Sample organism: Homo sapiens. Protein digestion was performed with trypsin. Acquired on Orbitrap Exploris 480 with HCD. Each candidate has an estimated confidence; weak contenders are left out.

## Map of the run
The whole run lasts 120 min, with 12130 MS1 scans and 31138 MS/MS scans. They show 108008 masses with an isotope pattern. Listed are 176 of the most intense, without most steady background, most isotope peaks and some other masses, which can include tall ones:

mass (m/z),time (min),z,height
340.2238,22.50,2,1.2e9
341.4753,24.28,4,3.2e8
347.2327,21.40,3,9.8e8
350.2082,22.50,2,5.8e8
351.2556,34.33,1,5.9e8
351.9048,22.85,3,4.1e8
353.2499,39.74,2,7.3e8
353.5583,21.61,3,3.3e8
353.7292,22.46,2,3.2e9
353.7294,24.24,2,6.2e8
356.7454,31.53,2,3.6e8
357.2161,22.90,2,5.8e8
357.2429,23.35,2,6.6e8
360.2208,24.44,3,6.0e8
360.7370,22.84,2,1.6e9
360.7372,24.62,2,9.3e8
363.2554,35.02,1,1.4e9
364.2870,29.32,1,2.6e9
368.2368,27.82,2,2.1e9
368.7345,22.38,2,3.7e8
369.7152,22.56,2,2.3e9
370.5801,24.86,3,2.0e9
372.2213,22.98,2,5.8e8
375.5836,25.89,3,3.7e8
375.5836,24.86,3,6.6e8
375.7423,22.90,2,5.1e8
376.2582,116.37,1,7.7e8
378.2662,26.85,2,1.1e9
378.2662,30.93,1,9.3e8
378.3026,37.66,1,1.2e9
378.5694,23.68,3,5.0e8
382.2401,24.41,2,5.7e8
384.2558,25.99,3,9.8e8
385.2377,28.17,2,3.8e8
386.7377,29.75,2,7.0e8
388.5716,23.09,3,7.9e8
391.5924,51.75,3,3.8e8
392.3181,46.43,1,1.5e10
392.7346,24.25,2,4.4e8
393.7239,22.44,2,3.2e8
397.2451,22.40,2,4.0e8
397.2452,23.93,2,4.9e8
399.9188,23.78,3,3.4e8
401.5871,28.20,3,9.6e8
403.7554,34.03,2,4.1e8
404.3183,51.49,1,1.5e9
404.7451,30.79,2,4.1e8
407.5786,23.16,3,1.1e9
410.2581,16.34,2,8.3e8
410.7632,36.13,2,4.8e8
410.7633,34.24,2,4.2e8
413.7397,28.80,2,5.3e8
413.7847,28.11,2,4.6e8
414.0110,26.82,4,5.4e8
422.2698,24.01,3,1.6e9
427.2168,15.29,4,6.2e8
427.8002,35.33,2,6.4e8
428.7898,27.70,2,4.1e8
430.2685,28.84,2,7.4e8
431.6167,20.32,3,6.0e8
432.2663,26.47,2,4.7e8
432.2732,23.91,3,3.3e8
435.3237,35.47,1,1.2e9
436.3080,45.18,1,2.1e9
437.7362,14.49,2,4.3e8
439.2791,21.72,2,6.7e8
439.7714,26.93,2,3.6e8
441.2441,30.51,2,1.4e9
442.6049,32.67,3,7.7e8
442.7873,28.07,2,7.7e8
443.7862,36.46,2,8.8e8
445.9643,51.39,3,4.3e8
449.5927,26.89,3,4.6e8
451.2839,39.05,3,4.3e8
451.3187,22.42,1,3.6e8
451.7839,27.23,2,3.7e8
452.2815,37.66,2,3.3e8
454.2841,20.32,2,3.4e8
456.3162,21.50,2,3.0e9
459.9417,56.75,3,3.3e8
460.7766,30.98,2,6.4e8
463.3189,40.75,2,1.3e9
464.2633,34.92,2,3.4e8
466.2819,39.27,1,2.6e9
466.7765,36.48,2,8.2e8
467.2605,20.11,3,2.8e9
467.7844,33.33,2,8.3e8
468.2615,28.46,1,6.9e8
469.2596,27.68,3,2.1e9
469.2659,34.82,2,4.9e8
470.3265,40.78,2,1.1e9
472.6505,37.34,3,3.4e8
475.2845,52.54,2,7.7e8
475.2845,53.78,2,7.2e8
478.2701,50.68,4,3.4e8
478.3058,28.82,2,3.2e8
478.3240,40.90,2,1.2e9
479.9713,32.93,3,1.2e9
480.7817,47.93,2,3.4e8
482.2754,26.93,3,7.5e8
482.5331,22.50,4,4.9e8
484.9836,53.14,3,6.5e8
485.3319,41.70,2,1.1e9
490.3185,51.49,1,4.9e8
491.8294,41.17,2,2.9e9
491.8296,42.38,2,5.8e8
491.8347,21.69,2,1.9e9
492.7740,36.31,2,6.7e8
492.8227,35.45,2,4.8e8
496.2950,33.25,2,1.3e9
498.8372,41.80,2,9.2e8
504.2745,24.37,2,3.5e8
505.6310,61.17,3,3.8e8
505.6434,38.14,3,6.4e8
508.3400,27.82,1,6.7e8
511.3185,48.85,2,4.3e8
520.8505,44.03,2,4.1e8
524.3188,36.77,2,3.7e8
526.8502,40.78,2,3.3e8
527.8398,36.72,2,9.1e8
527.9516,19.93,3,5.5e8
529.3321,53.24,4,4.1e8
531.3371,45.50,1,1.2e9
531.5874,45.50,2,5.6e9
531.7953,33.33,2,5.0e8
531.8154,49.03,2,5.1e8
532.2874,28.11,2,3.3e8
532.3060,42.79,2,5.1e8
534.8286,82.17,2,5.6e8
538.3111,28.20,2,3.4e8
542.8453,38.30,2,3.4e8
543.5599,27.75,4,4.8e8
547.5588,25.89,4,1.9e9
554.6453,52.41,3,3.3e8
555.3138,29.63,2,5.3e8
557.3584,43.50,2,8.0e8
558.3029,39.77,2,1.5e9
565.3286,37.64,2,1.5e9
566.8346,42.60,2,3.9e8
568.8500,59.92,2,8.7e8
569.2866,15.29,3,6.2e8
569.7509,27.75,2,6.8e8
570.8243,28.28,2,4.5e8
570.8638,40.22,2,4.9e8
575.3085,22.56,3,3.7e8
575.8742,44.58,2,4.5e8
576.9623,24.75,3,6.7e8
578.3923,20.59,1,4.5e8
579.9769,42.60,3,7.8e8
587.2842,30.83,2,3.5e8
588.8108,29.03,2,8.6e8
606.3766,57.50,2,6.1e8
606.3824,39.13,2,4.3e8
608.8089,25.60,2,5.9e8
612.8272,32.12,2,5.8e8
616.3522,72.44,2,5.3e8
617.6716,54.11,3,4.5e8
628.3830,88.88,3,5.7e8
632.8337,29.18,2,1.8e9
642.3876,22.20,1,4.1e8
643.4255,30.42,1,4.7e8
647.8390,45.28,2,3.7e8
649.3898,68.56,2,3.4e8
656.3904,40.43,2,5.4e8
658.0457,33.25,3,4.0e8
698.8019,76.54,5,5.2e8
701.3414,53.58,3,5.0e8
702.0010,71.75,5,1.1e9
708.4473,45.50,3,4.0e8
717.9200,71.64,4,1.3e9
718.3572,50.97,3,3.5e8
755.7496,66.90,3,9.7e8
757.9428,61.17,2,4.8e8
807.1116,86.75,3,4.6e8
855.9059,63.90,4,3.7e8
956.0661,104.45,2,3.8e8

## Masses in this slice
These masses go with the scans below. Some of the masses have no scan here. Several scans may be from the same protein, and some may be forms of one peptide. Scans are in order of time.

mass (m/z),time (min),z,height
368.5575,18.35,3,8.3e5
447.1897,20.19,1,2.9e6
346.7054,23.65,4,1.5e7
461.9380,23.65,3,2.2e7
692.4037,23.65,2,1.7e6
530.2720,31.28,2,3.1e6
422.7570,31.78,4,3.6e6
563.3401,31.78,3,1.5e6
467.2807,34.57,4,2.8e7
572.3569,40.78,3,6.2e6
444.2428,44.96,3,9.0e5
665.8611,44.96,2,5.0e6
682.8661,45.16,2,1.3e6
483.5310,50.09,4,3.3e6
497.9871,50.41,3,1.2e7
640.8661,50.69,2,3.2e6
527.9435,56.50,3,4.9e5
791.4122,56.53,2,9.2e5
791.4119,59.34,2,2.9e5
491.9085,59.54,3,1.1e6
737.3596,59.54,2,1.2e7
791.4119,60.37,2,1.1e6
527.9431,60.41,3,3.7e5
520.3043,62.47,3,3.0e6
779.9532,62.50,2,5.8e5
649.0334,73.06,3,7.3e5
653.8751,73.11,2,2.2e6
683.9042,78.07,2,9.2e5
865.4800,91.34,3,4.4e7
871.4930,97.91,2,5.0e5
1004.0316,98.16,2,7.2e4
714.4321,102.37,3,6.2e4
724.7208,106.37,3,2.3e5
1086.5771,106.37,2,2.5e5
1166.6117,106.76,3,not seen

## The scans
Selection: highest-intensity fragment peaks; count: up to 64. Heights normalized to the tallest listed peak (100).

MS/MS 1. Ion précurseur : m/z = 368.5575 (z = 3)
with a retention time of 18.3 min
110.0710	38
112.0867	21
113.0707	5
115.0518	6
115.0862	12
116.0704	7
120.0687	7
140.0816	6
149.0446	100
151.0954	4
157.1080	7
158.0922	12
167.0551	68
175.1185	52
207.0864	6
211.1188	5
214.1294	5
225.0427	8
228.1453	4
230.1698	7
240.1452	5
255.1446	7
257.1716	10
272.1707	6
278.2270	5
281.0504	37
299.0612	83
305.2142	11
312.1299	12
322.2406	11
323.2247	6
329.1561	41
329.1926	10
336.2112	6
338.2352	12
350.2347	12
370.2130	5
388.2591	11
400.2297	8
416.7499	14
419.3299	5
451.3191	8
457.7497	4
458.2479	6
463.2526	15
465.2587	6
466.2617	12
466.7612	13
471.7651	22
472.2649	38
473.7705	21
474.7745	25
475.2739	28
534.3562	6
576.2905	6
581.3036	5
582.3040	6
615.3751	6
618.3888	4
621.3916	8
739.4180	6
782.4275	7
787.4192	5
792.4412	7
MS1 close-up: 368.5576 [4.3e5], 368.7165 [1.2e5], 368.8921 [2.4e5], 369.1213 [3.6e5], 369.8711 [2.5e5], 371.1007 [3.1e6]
Marked peaks: 175.1185: y1 +R, 272.1707: y2 +P, 329.1926: y3 +G, 400.2297: y4 +A, 416.7499: b6²⁺, 157.1080: y1-H2O, 158.0922: y1-NH3, 255.1446: y2-NH3, 112.0867: R-NH3 immonium, 305.2142: whole tag
Assignment: [TMTpro]-AATRAGPR
Chance of being right: 0.70
Protein: Aldehyde dehydrogenase family 16 member A1 (ALDH16A1, Q8IZ83), if the peptide is right

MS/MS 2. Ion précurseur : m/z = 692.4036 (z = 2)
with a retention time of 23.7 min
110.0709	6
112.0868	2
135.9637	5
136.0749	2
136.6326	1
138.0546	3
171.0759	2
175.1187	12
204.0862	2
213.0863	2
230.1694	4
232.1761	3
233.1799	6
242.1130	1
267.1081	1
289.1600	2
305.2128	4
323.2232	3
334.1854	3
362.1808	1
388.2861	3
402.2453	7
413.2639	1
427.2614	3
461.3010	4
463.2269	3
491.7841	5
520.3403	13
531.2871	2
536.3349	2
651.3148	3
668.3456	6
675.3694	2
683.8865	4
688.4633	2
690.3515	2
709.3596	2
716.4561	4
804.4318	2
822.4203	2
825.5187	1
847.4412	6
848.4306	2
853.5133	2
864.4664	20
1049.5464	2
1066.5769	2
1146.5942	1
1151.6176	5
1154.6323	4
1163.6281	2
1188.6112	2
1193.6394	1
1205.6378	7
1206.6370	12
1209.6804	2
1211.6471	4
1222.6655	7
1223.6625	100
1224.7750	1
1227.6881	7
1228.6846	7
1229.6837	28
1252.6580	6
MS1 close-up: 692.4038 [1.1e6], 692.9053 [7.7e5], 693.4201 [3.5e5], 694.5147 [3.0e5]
Marked peaks: 175.1187: y1 +R, 289.1600: y2 +N, 402.2453: y3 +L, 531.2871: y4 +E, 668.3456: y5 +H, 864.4664: y7 +PV, 520.3403: b2 +SK[TMTpro], 716.4561: b4 +PV, 853.5133: b5 +H, 427.2614: b5²⁺, 491.7841: b6²⁺ +E, 1209.6804: b8 +LN, 651.3148: y5-NH3, 847.4412: y7-NH3, 688.4633: a4, 825.5187: a5, 683.8865: prec-NH3²⁺, 334.1854: int PVH, 463.2269: int PVHE, 690.3515: int PVHELN, 110.0709: H immonium, 112.0868: R-NH3 immonium, 305.2128: whole tag
Assignment: SK[TMTpro]PVHELNR
Chance of being right: 0.99
Protein: Matrix Gla protein (MGP, P08493)

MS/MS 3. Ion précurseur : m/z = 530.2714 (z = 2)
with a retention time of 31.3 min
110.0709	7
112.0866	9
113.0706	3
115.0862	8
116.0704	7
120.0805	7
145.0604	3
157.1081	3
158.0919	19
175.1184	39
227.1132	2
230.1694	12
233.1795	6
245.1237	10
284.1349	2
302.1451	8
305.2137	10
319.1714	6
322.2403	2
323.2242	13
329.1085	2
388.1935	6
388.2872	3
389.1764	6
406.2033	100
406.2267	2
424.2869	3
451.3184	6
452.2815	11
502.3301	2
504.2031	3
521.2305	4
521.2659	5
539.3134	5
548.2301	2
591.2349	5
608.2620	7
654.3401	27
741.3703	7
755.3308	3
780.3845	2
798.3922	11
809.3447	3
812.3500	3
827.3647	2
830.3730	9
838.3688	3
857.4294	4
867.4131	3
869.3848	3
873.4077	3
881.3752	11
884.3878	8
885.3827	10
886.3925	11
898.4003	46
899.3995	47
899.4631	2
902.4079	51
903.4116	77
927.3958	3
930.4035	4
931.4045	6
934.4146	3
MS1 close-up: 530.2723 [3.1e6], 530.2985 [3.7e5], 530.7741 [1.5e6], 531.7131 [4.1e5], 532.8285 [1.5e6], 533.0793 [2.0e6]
Marked peaks: 175.1184: y1 +R, 319.1714: y3 +GS, 406.2033: y4 +S, 521.2305: y5 +N[Deamidated], 608.2620: y6 +S, 452.2815: b1 +[TMTpro]-F, 539.3134: b2 +S, 654.3401: b3 +N[Deamidated], 741.3703: b4 +S, 798.3922: b5 +G, 157.1081: y1-H2O, 158.0919: y1-NH3, 245.1237: y2-NH3, 302.1451: y3-NH3, 388.1935: y4-H2O, 389.1764: y4-NH3, 504.2031: y5-NH3, 591.2349: y6-NH3, 780.3845: b5-H2O, 867.4131: b6-H2O, 424.2869: a1, 521.2659: prec-H2O²⁺, 145.0604: int SG, 112.0866: R-NH3 immonium, 120.0805: F immonium, 305.2137: whole tag
Assignment: [TMTpro]-FSN[Deamidated]SGSR
Chance of being right: 0.99
Protein: Phospholipase A2, membrane associated (PLA2G2A, P14555)

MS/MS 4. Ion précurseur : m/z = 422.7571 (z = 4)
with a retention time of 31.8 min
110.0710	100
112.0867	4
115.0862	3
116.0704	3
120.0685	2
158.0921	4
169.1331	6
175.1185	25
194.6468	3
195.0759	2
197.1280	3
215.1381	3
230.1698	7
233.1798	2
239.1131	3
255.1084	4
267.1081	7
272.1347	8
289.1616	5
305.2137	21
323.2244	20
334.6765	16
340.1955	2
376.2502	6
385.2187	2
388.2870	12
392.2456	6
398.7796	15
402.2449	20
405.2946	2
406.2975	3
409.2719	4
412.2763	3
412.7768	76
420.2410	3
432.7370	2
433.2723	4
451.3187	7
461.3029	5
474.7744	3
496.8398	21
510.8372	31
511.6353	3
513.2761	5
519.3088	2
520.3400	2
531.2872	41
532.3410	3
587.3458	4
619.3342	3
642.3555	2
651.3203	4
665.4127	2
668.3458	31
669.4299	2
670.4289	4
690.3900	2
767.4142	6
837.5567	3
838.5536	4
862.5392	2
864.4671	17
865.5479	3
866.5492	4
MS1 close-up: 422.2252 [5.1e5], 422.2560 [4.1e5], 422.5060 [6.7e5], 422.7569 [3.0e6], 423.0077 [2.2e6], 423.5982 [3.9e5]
Against scan 2, the neutral mass is about 304.21 Da heavier. Shared peaks include that scan's y1, y2, y3, y4, y5 and y7.
Marked peaks: 175.1185: y1 +R, 289.1616: y2 +N, 402.2449: y3 +L, 531.2872: y4 +E, 668.3458: y5 +H, 334.6765: y5²⁺, 767.4142: y6 +V, 864.4671: y7 +P, 432.7370: y7²⁺, 392.2456: b1 +[TMTpro]-S, 412.7768: b2²⁺ +K[TMTpro], 461.3029: b3²⁺ +P, 510.8372: b4²⁺ +V, 158.0921: y1-NH3, 272.1347: y2-NH3, 385.2187: y3-NH3, 513.2761: y4-H2O, 651.3203: y5-NH3, 169.1331: int PV-CO, 197.1280: int PV, 239.1131: int HE-CO, 267.1081: int HE, 110.0710: H immonium, 112.0867: R-NH3 immonium, 305.2137: whole tag
Assignment: [TMTpro]-SK[TMTpro]PVHELNR
Chance of being right: 0.99
Protein: Matrix Gla protein (MGP, P08493)

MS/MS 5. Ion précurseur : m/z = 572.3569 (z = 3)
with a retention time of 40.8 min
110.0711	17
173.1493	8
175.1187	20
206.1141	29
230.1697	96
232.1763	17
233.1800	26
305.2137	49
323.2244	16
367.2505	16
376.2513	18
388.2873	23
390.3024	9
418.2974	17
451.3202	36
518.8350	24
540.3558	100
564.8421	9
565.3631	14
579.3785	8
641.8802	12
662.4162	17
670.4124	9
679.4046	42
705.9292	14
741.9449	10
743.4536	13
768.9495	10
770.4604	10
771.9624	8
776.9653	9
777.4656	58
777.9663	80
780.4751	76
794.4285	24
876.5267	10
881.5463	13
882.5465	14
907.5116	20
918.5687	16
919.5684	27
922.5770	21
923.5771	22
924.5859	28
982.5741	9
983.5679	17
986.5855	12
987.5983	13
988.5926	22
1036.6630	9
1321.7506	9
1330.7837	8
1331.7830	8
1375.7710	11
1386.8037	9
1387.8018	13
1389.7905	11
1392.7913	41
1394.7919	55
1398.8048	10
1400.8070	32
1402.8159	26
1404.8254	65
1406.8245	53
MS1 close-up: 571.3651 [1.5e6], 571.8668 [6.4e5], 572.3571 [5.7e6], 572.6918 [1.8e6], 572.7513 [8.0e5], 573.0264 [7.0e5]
Marked peaks: 451.3202: y1 +K[TMTpro], 565.3631: y2 +N, 679.4046: y3 +N, 794.4285: y4 +D, 907.5116: y5 +L, 670.4124: y6²⁺ +K[TMTpro], 376.2513: b1 +[TMTpro]-A, 1036.6630: b4 +K[TMTpro]LD, 518.8350: b4²⁺, 305.2137: whole tag
Assignment: [TMTpro]-AK[TMTpro]LDNNK[TMTpro]
Chance of being right: 0.90
Protein: Isocitrate dehydrogenase [NADP] cytoplasmic (IDH1, O75874)

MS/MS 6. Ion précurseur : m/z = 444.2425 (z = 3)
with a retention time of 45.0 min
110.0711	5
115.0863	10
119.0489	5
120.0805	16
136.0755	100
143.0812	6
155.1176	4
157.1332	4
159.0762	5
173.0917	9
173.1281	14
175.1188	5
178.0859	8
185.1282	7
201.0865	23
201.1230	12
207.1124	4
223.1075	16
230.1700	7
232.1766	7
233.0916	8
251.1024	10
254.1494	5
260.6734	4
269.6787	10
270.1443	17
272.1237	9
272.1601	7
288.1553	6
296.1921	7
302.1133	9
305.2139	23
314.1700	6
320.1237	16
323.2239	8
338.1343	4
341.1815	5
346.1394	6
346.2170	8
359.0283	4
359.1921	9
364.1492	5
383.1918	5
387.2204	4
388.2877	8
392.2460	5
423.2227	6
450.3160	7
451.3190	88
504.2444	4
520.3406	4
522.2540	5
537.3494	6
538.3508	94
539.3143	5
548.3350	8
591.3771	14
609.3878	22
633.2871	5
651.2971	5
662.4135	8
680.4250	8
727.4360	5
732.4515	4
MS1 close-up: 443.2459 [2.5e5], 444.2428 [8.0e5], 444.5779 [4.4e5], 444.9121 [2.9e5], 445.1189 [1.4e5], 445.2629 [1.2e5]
Marked peaks: 451.3190: y1 +K[TMTpro], 538.3508: y2 +S, 269.6787: y2²⁺, 609.3878: y3 +A, 680.4250: y4 +A, 251.1024: b2 +YS, 338.1343: b3 +S, 522.2540: b5 +LA, 651.2971: b6 +E, 520.3406: y2-H2O, 260.6734: y2-H2O²⁺, 591.3771: y3-H2O, 296.1921: y3-H2O²⁺, 662.4135: y4-H2O, 233.0916: b2-H2O, 320.1237: b3-H2O, 504.2444: b5-H2O, 633.2871: b6-H2O, 223.1075: a2, 115.0863: int AA-CO, 143.0812: int AA, 157.1332: int LA-CO, 159.0762: int AS, 173.0917: int AE-CO, 173.1281: int SL-CO, 185.1282: int LA, 201.0865: int AE, 201.1230: int SL, 254.1494: int SLA-H2O, 270.1443: int SSL-H2O, 272.1237: int AEA, 272.1601: int SLA, 288.1553: int SSL, 314.1700: int LAE, 359.1921: int SSLA, 136.0755: Y immonium, 305.2139: whole tag
Assignment: YSSLAEAASK[TMTpro]
Chance of being right: 0.99
Protein: Carbonic anhydrase 1 (CA1, P00915)

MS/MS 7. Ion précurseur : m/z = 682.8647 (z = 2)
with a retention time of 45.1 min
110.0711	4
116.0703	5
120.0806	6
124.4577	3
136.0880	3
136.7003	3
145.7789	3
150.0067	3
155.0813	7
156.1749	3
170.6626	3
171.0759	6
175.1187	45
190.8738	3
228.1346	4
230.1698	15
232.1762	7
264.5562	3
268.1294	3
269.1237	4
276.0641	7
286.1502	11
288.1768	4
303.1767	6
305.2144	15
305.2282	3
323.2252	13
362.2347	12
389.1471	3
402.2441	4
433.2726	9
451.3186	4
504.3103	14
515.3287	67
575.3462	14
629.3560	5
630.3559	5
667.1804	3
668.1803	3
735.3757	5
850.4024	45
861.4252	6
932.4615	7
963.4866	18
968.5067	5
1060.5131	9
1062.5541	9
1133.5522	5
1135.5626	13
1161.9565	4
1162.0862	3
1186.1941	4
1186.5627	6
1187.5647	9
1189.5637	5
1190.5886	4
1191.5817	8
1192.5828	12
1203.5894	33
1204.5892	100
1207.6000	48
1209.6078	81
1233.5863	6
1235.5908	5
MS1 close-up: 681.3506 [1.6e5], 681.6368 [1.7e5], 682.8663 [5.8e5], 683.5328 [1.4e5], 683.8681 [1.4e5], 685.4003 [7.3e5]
Marked peaks: 175.1187: y1 +R, 303.1767: y2 +Q, 402.2441: y3 +V, 515.3287: y4 +L, 630.3559: y5 +D, 861.4252: y7 +AC[Carbamidomethyl], 932.4615: y8 +A, 362.2347: b1 +[TMTpro]-G, 433.2726: b2 +A, 504.3103: b3 +A, 575.3462: b4 +A, 735.3757: b5 +C[Carbamidomethyl], 850.4024: b6 +D, 963.4866: b7 +L, 1062.5541: b8 +V, 286.1502: y2-NH3, 389.1471: int C[Carbamidomethyl]DL, 305.2144: whole tag
Assignment: [TMTpro]-GAAAC[Carbamidomethyl]DLVQR
Chance of being right: 0.99
Protein: Aldehyde dehydrogenase family 16 member A1 (ALDH16A1, Q8IZ83)

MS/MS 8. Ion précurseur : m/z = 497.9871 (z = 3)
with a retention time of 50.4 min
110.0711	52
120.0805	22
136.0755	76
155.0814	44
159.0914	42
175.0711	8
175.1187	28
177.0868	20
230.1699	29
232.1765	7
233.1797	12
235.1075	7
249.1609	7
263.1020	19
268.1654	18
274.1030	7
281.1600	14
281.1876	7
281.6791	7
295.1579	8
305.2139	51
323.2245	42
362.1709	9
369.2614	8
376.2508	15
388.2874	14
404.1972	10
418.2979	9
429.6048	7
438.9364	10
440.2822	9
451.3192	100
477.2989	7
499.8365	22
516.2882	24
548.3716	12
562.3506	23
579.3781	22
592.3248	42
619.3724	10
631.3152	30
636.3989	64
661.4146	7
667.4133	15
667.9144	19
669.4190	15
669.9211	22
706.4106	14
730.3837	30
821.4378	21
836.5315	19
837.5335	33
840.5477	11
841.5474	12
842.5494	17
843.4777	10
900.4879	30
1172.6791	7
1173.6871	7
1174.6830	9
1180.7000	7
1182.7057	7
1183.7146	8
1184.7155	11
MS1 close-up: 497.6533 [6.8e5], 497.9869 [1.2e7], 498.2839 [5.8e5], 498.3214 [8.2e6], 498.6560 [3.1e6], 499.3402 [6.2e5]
Marked peaks: none made
Assignment: no peptide assigned

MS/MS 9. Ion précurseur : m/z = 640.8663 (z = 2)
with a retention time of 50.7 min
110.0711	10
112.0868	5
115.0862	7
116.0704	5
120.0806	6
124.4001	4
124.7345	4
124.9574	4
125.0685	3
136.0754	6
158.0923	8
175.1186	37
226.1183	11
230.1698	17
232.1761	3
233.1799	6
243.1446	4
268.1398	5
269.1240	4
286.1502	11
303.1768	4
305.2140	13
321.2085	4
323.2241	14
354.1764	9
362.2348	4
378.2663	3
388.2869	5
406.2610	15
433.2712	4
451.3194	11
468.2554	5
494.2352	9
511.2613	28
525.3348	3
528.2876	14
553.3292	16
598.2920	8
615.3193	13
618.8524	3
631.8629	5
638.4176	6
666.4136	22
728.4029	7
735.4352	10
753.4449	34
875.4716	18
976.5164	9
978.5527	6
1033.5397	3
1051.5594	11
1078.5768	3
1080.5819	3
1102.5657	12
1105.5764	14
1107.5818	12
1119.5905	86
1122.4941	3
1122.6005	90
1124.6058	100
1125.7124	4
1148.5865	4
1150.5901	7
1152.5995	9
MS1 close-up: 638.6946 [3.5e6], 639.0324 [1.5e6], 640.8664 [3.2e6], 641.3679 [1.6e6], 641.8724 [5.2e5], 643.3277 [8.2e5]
Marked peaks: 175.1186: y1 +R, 303.1768: y2 +Q, 528.2876: y4 +PQ, 615.3193: y5 +S, 728.4029: y6 +I, 875.4716: y7 +F, 406.2610: b1 +[TMTpro]-T, 553.3292: b2 +F, 666.4136: b3 +I, 753.4449: b4 +S, 978.5527: b6 +PQ, 158.0923: y1-NH3, 286.1502: y2-NH3, 511.2613: y4-NH3, 598.2920: y5-NH3, 735.4352: b4-H2O, 378.2663: a1, 525.3348: a2, 638.4176: a3, 631.8629: prec-H2O²⁺, 354.1764: int PQQ, 112.0868: R-NH3 immonium, 120.0806: F immonium, 305.2140: whole tag
Assignment: [TMTpro]-TFISPQQR
Chance of being right: 0.99
Protein: Matrix Gla protein (MGP, P08493)

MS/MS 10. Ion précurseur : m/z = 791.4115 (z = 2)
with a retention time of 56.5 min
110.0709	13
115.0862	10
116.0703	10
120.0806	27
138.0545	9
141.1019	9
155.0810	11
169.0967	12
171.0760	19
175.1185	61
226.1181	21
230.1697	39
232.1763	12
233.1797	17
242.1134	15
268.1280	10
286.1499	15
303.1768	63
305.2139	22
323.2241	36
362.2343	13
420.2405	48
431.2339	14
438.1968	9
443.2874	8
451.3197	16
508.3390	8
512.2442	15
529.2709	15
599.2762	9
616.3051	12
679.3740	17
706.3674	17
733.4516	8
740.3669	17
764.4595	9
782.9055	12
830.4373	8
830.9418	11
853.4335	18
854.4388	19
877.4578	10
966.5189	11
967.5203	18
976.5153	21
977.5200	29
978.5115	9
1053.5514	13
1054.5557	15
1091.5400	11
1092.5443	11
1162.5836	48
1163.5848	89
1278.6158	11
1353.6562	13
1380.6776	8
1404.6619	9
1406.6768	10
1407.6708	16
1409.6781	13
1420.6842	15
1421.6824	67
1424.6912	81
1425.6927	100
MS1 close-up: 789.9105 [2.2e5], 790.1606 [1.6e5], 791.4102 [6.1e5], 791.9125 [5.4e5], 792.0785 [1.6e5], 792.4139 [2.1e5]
Marked peaks: 175.1185: y1 +R, 303.1768: y2 +Q, 529.2709: y4 +PQ[Deamidated], 616.3051: y5 +S, 1091.5400: y9, 1162.5836: y10 +A, 420.2405: b1 +[TMTpro]-N[Deamidated], 706.3674: b4 +ANT, 853.4335: b5 +F, 966.5189: b6 +I, 1053.5514: b7 +S, 286.1499: y2-NH3, 512.2442: y4-NH3, 599.2762: y5-NH3, 782.9055: prec-NH3²⁺, 120.0806: F immonium, 305.2139: whole tag, 854.4388: b5 iso1, 1054.5557: b7 iso1, 1092.5443: y9 iso1
Assignment: [TMTpro]-N[Deamidated]ANTFISPQ[Deamidated]QR
Chance of being right: 0.98
Protein: Matrix Gla protein (MGP, P08493)

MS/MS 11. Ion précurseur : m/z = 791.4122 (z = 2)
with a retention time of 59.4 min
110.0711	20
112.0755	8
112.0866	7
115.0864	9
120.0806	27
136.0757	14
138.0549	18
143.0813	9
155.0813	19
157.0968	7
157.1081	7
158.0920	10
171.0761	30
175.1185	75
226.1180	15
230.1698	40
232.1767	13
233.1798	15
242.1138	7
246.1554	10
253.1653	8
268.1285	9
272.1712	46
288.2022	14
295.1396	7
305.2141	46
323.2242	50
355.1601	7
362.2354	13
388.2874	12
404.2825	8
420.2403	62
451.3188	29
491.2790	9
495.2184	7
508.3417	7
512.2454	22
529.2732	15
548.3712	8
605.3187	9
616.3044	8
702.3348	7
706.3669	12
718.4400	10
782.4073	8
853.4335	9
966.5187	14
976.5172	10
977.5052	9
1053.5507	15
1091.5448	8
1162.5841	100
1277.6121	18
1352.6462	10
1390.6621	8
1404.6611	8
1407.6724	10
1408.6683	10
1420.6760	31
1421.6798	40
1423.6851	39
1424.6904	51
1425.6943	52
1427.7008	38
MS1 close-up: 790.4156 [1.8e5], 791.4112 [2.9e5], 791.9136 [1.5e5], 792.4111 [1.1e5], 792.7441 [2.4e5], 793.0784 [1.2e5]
Same precursor as scan 10, but 3 min later. A modification may sit on another residue here, which would move the fragments between the two sites. Recurring here: scan 10's b5, b6, b7, y1, y4, y5, y9 and y10.
Marked peaks: 175.1185: y1 +R, 529.2732: y4 +PQQ[Deamidated], 616.3044: y5 +S, 977.5052: y8 +TFI, 1091.5448: y9 +N, 1162.5841: y10 +A, 420.2403: b1 +[TMTpro]-N[Deamidated], 491.2790: b2 +A, 605.3187: b3 +N, 706.3669: b4 +T, 853.4335: b5 +F, 966.5187: b6 +I, 1053.5507: b7 +S, 157.1081: y1-H2O, 158.0920: y1-NH3, 512.2454: y4-NH3, 1390.6621: b10-NH3, 782.4073: prec-H2O²⁺, 355.1601: int PQQ[Deamidated], 112.0866: R-NH3 immonium, 120.0806: F immonium, 305.2141: whole tag
Assignment: [TMTpro]-N[Deamidated]ANTFISPQQ[Deamidated]R
Chance of being right: 0.80
Other possibilities: [TMTpro]-N[Deamidated]ANTFISPQ[Deamidated]QR 0.15
Protein: Matrix Gla protein (MGP, P08493)

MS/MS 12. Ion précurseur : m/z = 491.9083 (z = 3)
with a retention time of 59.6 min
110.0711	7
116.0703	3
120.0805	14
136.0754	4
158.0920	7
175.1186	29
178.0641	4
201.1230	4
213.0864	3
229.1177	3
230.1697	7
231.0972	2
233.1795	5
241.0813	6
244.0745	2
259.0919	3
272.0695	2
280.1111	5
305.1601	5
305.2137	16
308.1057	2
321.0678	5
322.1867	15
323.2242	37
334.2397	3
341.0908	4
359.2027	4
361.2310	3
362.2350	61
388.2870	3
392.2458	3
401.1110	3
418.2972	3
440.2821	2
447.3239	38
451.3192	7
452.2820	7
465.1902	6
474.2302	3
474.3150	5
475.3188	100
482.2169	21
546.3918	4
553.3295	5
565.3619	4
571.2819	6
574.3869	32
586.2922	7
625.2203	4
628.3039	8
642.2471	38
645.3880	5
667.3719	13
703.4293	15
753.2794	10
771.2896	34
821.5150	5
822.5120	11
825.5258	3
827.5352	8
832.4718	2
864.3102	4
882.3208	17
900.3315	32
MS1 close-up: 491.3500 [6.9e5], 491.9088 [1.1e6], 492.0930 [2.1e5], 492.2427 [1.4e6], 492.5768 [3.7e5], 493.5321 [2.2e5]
Marked peaks: 175.1186: y1 +R, 322.1867: y2 +F, 482.2169: y3 +C[Carbamidomethyl], 642.2471: y4 +C[Carbamidomethyl], 771.2896: y5 +E, 900.3315: y6 +E, 362.2350: b1 +[TMTpro]-G, 475.3188: b2 +I, 574.3869: b3 +V, 703.4293: b4 +E, 832.4718: b5 +E, 158.0920: y1-NH3, 305.1601: y2-NH3, 465.1902: y3-NH3, 625.2203: y4-NH3, 753.2794: y5-H2O, 882.3208: y6-H2O, 334.2397: a1, 447.3239: a2, 546.3918: a3, 201.1230: int VE-CO, 229.1177: int VE, 231.0972: int EE-CO, 241.0813: int EE-H2O, 259.0919: int EE, 280.1111: int C[Carbamidomethyl]F-CO, 308.1057: int C[Carbamidomethyl]F, 321.0678: int C[Carbamidomethyl]C[Carbamidomethyl], 120.0805: F immonium, 305.2137: whole tag
Assignment: [TMTpro]-GIVEEC[Carbamidomethyl]C[Carbamidomethyl]FR
Chance of being right: 0.99
Protein: Insulin-like growth factor 2 (IGF2, P01344)

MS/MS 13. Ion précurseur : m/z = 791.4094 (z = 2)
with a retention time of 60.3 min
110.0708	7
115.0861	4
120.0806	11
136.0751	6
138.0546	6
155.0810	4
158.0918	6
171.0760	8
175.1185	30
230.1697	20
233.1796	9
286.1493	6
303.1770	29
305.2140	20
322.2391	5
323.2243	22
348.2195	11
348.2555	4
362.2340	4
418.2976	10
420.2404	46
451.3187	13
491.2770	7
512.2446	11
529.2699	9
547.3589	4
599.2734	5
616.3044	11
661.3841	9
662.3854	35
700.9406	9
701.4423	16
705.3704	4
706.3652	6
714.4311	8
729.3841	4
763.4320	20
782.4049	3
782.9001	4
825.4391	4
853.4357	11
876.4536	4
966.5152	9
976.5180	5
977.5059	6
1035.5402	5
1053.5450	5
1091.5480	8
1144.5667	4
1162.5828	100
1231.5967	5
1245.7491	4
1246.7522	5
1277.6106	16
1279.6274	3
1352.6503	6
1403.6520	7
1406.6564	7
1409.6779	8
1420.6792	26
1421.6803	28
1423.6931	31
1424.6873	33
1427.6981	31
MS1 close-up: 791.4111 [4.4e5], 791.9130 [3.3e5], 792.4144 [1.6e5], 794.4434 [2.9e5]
Same precursor as scan 10, but 4 min later. The peaks in common include that scan's b6, b7, y1, y2, y4, y5, y9 and y10.
Marked peaks: 175.1185: y1 +R, 303.1770: y2 +Q, 529.2699: y4 +PQ[Deamidated], 616.3044: y5 +S, 729.3841: y6 +I, 876.4536: y7 +F, 977.5059: y8 +T, 1091.5480: y9 +N, 1162.5828: y10 +A, 420.2404: b1 +[TMTpro]-N[Deamidated], 491.2770: b2 +A, 706.3652: b4 +NT, 853.4357: b5 +F, 966.5152: b6 +I, 1053.5450: b7 +S, 1279.6274: b9 +PQ[Deamidated], 158.0918: y1-NH3, 286.1493: y2-NH3, 512.2446: y4-NH3, 599.2734: y5-NH3, 1144.5667: y10-H2O, 1035.5402: b7-H2O, 825.4391: a5, 782.4049: prec-H2O²⁺, 782.9001: prec-NH3²⁺, 120.0806: F immonium, 305.2140: whole tag
Assignment: [TMTpro]-N[Deamidated]ANTFISPQ[Deamidated]QR
Chance of being right: 0.98
Protein: Matrix Gla protein (MGP, P08493)

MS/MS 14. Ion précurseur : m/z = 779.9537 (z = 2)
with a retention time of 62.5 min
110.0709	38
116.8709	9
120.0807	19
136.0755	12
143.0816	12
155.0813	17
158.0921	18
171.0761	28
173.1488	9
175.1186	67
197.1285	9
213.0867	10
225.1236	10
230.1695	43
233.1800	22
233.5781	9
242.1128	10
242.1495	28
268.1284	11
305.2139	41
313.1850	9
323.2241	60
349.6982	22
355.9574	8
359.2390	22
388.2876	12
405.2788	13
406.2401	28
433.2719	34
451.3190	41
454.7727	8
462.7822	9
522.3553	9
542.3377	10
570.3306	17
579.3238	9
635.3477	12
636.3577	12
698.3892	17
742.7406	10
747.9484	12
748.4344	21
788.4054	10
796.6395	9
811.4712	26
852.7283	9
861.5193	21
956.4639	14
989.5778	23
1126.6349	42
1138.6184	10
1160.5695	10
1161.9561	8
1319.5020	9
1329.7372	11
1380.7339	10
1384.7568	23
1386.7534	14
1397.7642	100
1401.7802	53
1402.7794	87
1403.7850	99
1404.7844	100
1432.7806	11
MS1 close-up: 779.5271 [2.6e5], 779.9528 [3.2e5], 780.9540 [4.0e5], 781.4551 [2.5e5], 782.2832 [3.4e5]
Marked peaks: 175.1186: y1 +R, 359.2390: y3 +AI, 635.3477: y5 +FE, 748.4344: y6 +I, 861.5193: y7 +I, 989.5778: y8 +Q, 1126.6349: y9 +H, 433.2719: b1 +[TMTpro]-Q, 570.3306: b2 +H, 698.3892: b3 +Q, 811.4712: b4 +I, 462.7822: b5²⁺ +I, 636.3577: b8²⁺ +FEA, 158.0921: y1-NH3, 405.2788: a1, 542.3377: a2, 110.0709: H immonium, 120.0807: F immonium, 305.2139: whole tag
Assignment: [TMTpro]-QHQIIFEAIR
Chance of being right: 0.99
Protein: MAM domain-containing protein 2 (MAMDC2, Q7Z304)

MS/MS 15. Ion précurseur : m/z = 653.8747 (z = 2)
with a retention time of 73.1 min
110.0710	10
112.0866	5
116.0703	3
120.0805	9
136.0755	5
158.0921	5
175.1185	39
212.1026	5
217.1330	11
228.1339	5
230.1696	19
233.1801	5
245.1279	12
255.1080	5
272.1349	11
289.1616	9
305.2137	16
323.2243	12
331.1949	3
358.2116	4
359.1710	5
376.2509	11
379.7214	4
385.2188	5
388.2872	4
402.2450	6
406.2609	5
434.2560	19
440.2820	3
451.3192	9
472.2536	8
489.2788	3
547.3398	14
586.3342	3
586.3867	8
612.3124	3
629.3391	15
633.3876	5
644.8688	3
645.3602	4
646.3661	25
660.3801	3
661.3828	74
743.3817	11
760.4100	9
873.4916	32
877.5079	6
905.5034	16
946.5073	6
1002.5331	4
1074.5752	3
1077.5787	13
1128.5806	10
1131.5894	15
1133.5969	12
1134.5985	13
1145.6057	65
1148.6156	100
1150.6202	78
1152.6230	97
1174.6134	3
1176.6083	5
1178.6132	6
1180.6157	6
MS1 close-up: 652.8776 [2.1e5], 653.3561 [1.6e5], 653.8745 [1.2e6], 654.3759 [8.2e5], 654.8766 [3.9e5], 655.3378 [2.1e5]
Marked peaks: 175.1185: y1 +R, 289.1616: y2 +N, 402.2450: y3 +I, 646.3661: y5 +PF, 760.4100: y6 +N, 873.4916: y7 +L, 434.2560: b1 +[TMTpro]-E, 547.3398: b2 +L, 661.3828: b3 +N, 905.5034: b5 +PF, 158.0921: y1-NH3, 272.1349: y2-NH3, 385.2188: y3-NH3, 629.3391: y5-NH3, 743.3817: y6-NH3, 406.2609: a1, 633.3876: a3, 877.5079: a5, 644.8688: prec-H2O²⁺, 645.3602: prec-NH3²⁺, 358.2116: int PFI, 359.1710: int NPF, 472.2536: int LNPF, 112.0866: R-NH3 immonium, 120.0805: F immonium, 305.2137: whole tag
Assignment: [TMTpro]-ELNPFINR
Chance of being right: 0.99
Protein: Matrix Gla protein (MGP, P08493)

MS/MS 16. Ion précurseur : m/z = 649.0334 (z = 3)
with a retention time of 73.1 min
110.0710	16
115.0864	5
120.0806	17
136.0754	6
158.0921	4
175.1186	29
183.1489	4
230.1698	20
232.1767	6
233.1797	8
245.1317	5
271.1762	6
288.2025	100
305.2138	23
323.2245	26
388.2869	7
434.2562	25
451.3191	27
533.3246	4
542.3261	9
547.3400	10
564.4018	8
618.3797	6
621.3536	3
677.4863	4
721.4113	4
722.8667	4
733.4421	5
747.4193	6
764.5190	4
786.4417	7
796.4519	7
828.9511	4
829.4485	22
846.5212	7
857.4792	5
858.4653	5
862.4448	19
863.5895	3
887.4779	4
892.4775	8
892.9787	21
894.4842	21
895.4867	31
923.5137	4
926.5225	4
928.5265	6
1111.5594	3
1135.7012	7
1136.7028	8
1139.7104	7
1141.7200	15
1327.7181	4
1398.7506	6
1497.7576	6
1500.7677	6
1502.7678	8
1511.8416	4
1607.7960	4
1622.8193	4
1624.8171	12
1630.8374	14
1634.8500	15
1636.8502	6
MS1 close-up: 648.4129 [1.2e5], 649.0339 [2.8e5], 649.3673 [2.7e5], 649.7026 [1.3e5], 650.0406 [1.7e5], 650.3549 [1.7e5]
Marked peaks: 175.1186: y1 +R, 288.2025: y2 +L, 542.3261: y6²⁺, 1327.7181: y8 +Q[Deamidated]D, 1398.7506: y9 +A, 1511.8416: y10 +I, 434.2562: b1 +[TMTpro]-E, 547.3400: b2 +I, 618.3797: b3 +A, 747.4193: b4 +Q[Deamidated], 862.4448: b5 +D, 721.4113: b7²⁺ +FK[TMTpro], 829.4485: b9²⁺ +TD, 158.0921: y1-NH3, 271.1762: y2-NH3, 533.3246: y6-H2O²⁺, 796.4519: int DFK[TMTpro]T, 120.0806: F immonium, 305.2138: whole tag
Assignment: [TMTpro]-EIAQ[Deamidated]DFK[TMTpro]TDLR
Chance of being right: 0.99
Protein: Histone H3.3 (H3-3A, P84243) (or a close relative)

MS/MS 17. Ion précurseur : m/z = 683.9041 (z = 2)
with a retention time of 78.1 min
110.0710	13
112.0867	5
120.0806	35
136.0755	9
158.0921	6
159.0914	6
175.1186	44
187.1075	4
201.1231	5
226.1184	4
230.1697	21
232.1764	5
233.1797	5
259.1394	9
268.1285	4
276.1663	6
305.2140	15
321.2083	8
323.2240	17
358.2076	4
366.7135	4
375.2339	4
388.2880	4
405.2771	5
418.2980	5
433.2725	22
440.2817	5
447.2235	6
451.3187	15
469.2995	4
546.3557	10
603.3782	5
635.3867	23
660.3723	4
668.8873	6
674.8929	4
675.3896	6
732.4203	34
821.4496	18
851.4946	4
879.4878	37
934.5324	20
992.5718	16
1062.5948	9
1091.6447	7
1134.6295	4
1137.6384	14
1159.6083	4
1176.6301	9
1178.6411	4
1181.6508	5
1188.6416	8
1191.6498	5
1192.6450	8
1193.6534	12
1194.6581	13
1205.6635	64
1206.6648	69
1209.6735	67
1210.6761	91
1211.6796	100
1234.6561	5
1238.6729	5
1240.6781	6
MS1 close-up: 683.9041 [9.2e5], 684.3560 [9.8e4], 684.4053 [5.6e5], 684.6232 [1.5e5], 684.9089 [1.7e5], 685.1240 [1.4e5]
Marked peaks: 175.1186: y1 +R, 276.1663: y2 +T, 375.2339: y3 +V, 635.3867: y5 +FI, 821.4496: y7 +GE, 934.5324: y8 +I, 433.2725: b1 +[TMTpro]-Q, 546.3557: b2 +I, 603.3782: b3 +G, 732.4203: b4 +E, 879.4878: b5 +F, 992.5718: b6 +I, 1091.6447: b7 +V, 158.0921: y1-NH3, 259.1394: y2-NH3, 358.2076: y3-NH3, 405.2771: a1, 851.4946: a5, 674.8929: prec-H2O²⁺, 675.3896: prec-NH3²⁺, 447.2235: int IGEF, 112.0867: R-NH3 immonium, 120.0806: F immonium, 305.2140: whole tag
Assignment: [TMTpro]-QIGEFIVTR
Chance of being right: 0.99
Protein: Isoform TWE-PRIL of Tumor necrosis factor ligand superfamily member 12 (TNFSF12, O43508-2) (or a close relative)

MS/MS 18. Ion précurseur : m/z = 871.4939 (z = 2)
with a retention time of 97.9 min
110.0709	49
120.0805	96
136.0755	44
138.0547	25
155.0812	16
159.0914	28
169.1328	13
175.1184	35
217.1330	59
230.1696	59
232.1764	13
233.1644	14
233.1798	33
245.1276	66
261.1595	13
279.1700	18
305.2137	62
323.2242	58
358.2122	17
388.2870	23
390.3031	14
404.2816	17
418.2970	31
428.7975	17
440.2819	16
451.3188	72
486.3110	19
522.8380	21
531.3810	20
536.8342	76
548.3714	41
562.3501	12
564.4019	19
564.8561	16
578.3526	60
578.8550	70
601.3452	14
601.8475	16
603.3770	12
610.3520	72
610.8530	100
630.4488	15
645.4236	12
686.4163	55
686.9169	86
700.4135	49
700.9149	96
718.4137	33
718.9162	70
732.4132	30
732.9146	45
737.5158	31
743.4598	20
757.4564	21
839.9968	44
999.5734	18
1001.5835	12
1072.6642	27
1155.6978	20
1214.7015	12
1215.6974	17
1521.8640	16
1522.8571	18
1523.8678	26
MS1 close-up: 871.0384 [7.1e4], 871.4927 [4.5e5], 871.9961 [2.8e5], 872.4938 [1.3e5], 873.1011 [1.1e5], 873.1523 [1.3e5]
Marked peaks: none made
Assignment: no peptide assigned

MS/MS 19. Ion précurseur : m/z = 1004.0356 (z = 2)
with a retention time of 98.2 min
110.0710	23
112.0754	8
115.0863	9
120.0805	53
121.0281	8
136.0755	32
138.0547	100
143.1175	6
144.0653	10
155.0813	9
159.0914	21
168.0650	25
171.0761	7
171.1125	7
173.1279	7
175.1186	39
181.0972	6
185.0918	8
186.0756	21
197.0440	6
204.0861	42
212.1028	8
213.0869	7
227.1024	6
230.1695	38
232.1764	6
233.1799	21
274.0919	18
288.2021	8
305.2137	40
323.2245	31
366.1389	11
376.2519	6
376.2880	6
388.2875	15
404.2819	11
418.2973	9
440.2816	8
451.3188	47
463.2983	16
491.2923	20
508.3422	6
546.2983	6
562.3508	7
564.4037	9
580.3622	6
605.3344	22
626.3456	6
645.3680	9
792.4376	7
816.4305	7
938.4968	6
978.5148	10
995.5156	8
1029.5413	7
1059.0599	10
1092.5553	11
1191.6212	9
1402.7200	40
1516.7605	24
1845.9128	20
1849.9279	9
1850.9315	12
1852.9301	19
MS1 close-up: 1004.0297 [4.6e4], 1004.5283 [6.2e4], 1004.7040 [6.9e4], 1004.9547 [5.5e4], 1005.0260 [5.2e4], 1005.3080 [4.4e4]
Marked peaks: 175.1186: y1 +R, 288.2021: y2 +I, 546.2983: y6, 645.3680: y7 +V, 792.4376: y8 +F, 978.5148: y9 +W, 1092.5553: y10 +N, 1191.6212: y11 +V, 1402.7200: y13 +PN, 1516.7605: y14 +N, 491.2923: b1 +[TMTpro]-W, 605.3344: b2 +N, 816.4305: b4 +PN, 1029.5413: b6 +VN, 463.2983: a1, 995.5156: prec-NH3²⁺, 120.0805: F immonium, 159.0914: W immonium, 305.2137: whole tag
Assignment: [TMTpro]-WNPNVNWFVGGGSIR
Chance of being right: 0.90
Protein: MAM domain-containing protein 2 (MAMDC2, Q7Z304)

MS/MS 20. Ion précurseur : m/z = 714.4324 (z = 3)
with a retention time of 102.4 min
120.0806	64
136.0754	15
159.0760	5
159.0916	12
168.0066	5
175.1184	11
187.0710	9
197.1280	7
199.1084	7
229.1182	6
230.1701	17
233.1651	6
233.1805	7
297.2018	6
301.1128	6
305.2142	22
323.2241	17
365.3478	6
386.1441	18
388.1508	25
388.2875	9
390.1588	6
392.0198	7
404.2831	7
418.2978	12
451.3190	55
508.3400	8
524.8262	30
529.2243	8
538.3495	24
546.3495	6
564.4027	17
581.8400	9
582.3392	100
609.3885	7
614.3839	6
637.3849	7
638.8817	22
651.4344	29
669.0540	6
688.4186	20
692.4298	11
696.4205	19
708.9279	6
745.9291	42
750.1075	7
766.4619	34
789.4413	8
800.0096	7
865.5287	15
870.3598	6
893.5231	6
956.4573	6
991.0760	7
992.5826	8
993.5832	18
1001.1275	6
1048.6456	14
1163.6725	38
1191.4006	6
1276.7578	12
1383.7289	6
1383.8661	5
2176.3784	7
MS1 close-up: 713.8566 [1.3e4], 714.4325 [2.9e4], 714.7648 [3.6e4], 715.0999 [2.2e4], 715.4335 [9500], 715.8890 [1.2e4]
Marked peaks: 451.3190: y1 +K[TMTpro], 564.4027: y2 +L, 651.4344: y3 +S, 766.4619: y4 +D, 865.5287: y5 +V, 1048.6456: b6, 524.8262: b6²⁺, 1163.6725: b7 +D, 582.3392: b7²⁺, 1276.7578: b8 +L, 638.8817: b8²⁺, 688.4186: b9²⁺ +V, 745.9291: b10²⁺ +D, 789.4413: b11²⁺ +S, 229.1182: int DL, 120.0806: F immonium, 305.2142: whole tag
Assignment: [TMTpro]-RLFLVDDLVDSLK[TMTpro]
Chance of being right: 0.99
Protein: Reticulon-4 (RTN4, Q9NQC3)

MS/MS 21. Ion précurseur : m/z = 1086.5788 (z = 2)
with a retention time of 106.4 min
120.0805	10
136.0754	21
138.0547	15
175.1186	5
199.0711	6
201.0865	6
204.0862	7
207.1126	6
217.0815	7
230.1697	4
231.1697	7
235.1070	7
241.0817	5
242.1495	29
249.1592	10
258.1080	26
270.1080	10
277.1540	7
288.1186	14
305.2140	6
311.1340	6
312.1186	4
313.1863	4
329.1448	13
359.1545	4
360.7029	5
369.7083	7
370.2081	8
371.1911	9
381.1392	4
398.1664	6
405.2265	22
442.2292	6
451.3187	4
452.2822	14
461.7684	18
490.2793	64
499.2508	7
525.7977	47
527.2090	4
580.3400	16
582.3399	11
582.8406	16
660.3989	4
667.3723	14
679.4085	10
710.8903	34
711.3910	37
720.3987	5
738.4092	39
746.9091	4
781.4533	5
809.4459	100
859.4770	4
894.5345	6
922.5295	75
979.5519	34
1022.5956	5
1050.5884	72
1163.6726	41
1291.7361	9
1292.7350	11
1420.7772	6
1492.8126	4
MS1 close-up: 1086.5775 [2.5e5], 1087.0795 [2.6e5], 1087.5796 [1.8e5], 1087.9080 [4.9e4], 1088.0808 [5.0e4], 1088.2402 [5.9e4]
Marked peaks: 231.1697: y2 +LV, 452.2822: b1 +[TMTpro]-F, 580.3400: b2 +Q, 667.3723: b3 +S, 738.4092: b4 +A, 809.4459: b5 +A, 922.5295: b6 +I, 979.5519: b7 +G, 1050.5884: b8 +A, 1163.6726: b9 +L, 1291.7361: b10 +Q, 1420.7772: b11 +E, 720.3987: b4-H2O, 781.4533: a5, 894.5345: a6, 1022.5956: a8, 199.0711: int SE-H2O, 201.0865: int EA, 207.1126: int AY-CO, 217.0815: int SE, 235.1070: int AY, 242.1495: int LQ, 249.1592: int YL-CO, 258.1080: int QE, 270.1080: int EAS-H2O, 277.1540: int YL, 288.1186: int EAS, 311.1340: int QEA-H2O, 313.1863: int ALQ, 329.1448: int QEA, 359.1545: int ASEA, 370.2081: int GALQ, 371.1911: int LQE, 442.2292: int ALQE, 120.0805: F immonium, 136.0754: Y immonium, 305.2140: whole tag, 1292.7350: b10 iso1
Assignment: [TMTpro]-FQSAAIGALQEASEAYLV
Chance of being right: 0.99
Protein: Histone H3.3 (H3-3A, P84243) (or a close relative)

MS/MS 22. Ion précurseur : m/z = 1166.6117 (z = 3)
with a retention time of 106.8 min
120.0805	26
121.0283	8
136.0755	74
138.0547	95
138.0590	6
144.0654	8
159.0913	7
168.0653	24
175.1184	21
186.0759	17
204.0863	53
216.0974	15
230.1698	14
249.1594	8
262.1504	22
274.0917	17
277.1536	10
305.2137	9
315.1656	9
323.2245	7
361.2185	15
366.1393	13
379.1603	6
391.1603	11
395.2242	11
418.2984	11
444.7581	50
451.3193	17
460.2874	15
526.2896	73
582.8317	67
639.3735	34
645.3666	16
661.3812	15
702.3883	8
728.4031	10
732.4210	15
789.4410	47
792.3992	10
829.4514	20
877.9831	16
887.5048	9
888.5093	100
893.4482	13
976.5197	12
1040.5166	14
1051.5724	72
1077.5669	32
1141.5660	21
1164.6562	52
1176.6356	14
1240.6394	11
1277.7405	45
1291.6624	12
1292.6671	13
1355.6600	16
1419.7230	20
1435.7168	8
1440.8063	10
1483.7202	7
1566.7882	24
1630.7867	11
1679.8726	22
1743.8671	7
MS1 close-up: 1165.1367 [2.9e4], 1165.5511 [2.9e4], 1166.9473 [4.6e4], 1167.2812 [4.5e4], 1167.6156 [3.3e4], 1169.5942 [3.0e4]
Marked peaks: 175.1184: y1 +R, 262.1504: y2 +S, 361.2185: y3 +V, 460.2874: y4 +V, 645.3666: y6 +GQ, 792.3992: y7 +M[Oxidation], 893.4482: y8 +T, 1040.5166: y9 +F, 1141.5660: y10 +T, 1240.6394: y11 +V, 1355.6600: y12 +D, 1483.7202: y13 +Q, 1630.7867: y14 +F, 1743.8671: y15 +L, 418.2984: b1 +[TMTpro]-I, 661.3812: b3 +QD, 732.4210: b4 +A, 789.4410: b5 +G, 888.5093: b6 +V, 1051.5724: b7 +Y, 1164.6562: b8 +L, 1277.7405: b9 +L, 1440.8063: b10 +Y, 728.4031: y7-CH4SO, 829.4514: y8-CH4SO, 976.5197: y9-CH4SO, 1077.5669: y10-CH4SO, 1176.6356: y11-CH4SO, 1291.6624: y12-CH4SO, 1419.7230: y13-CH4SO, 1566.7882: y14-CH4SO, 1679.8726: y15-CH4SO, 216.0974: int SQ, 249.1594: int YL-CO, 277.1536: int YL, 315.1656: int SQV, 379.1603: int YSQ, 391.1603: int FQD, 120.0805: F immonium, 136.0755: Y immonium, 305.2137: whole tag, 1292.6671: y12-CH4SO iso1
Assignment: [TMTpro]-IQDAGVYLLYSQVLFQDVTFTM[Oxidation]GQVVSR
Chance of being right: 0.99
Protein: Isoform TWE-PRIL of Tumor necrosis factor ligand superfamily member 12 (TNFSF12, O43508-2) (or a close relative)

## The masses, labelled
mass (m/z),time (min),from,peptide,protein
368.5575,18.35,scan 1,[TMTpro]-AATRAGPR (uncertain),"ALDH16A1, if the peptide is right"
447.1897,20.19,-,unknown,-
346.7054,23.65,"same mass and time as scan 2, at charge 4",SK[TMTpro]PVHELNR,MGP
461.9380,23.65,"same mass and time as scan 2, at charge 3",SK[TMTpro]PVHELNR,MGP
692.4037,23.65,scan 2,SK[TMTpro]PVHELNR,MGP
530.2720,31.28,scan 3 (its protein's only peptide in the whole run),[TMTpro]-FSN[Deamidated]SGSR,PLA2G2A (rests on one peptide)
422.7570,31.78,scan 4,[TMTpro]-SK[TMTpro]PVHELNR,MGP
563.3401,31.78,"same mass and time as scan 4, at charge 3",[TMTpro]-SK[TMTpro]PVHELNR,MGP
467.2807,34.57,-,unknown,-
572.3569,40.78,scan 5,[TMTpro]-AK[TMTpro]LDNNK[TMTpro],IDH1
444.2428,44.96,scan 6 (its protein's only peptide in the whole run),YSSLAEAASK[TMTpro],CA1 (rests on one peptide)
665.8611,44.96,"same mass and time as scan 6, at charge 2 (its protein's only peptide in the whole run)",YSSLAEAASK[TMTpro],CA1 (rests on one peptide)
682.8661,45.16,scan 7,[TMTpro]-GAAAC[Carbamidomethyl]DLVQR,ALDH16A1
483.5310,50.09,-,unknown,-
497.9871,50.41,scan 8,unknown,-
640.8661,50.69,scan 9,[TMTpro]-TFISPQQR,MGP
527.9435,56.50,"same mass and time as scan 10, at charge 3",[TMTpro]-N[Deamidated]ANTFISPQ[Deamidated]QR,MGP
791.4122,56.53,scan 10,[TMTpro]-N[Deamidated]ANTFISPQ[Deamidated]QR,MGP
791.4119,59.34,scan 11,[TMTpro]-N[Deamidated]ANTFISPQQ[Deamidated]R (site uncertain),MGP
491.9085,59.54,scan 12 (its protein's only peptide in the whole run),[TMTpro]-GIVEEC[Carbamidomethyl]C[Carbamidomethyl]FR,IGF2 (rests on one peptide)
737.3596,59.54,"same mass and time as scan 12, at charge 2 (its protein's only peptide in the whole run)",[TMTpro]-GIVEEC[Carbamidomethyl]C[Carbamidomethyl]FR,IGF2 (rests on one peptide)
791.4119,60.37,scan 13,[TMTpro]-N[Deamidated]ANTFISPQ[Deamidated]QR,MGP
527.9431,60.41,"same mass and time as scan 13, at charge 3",[TMTpro]-N[Deamidated]ANTFISPQ[Deamidated]QR,MGP
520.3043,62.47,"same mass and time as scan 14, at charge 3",[TMTpro]-QHQIIFEAIR,MAMDC2
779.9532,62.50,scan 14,[TMTpro]-QHQIIFEAIR,MAMDC2
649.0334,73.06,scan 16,[TMTpro]-EIAQ[Deamidated]DFK[TMTpro]TDLR,H3-3A (or a close relative)
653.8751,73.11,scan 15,[TMTpro]-ELNPFINR,MGP
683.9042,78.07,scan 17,[TMTpro]-QIGEFIVTR,TNFSF12 (or a close relative)
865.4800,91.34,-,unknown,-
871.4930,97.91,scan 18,unknown,-
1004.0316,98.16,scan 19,[TMTpro]-WNPNVNWFVGGGSIR,MAMDC2
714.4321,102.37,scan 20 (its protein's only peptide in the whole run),[TMTpro]-RLFLVDDLVDSLK[TMTpro],RTN4 (rests on one peptide)
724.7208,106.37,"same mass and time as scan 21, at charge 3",[TMTpro]-FQSAAIGALQEASEAYLV,H3-3A (or a close relative)
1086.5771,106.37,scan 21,[TMTpro]-FQSAAIGALQEASEAYLV,H3-3A (or a close relative)
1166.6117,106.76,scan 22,[TMTpro]-IQDAGVYLLYSQVLFQDVTFTM[Oxidation]GQVVSR,TNFSF12 (or a close relative)

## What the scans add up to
- Scans 2, 4, 9, 10, 11, 13 and 15: 4 peptides of Matrix Gla protein (MGP, P08493). These scans cover residues 30-37, 39-49 and 62-70 of its 103 residues.
- Scans 14 and 19: 2 peptides of MAM domain-containing protein 2 (MAMDC2, Q7Z304). These scans cover residues 184-198 and 635-644 of its 686 residues.
- Scans 16 and 21: 2 peptides of Histone H3.3 (H3-3A, P84243). These scans cover residues 74-102 of its 136 residues. Each could also come from a close relative.
- Scans 17 and 22: 2 peptides of Isoform TWE-PRIL of Tumor necrosis factor ligand superfamily member 12 (TNFSF12, O43508-2). These scans cover residues 149-157 and 237-264 of its 330 residues. Each could also come from a close relative.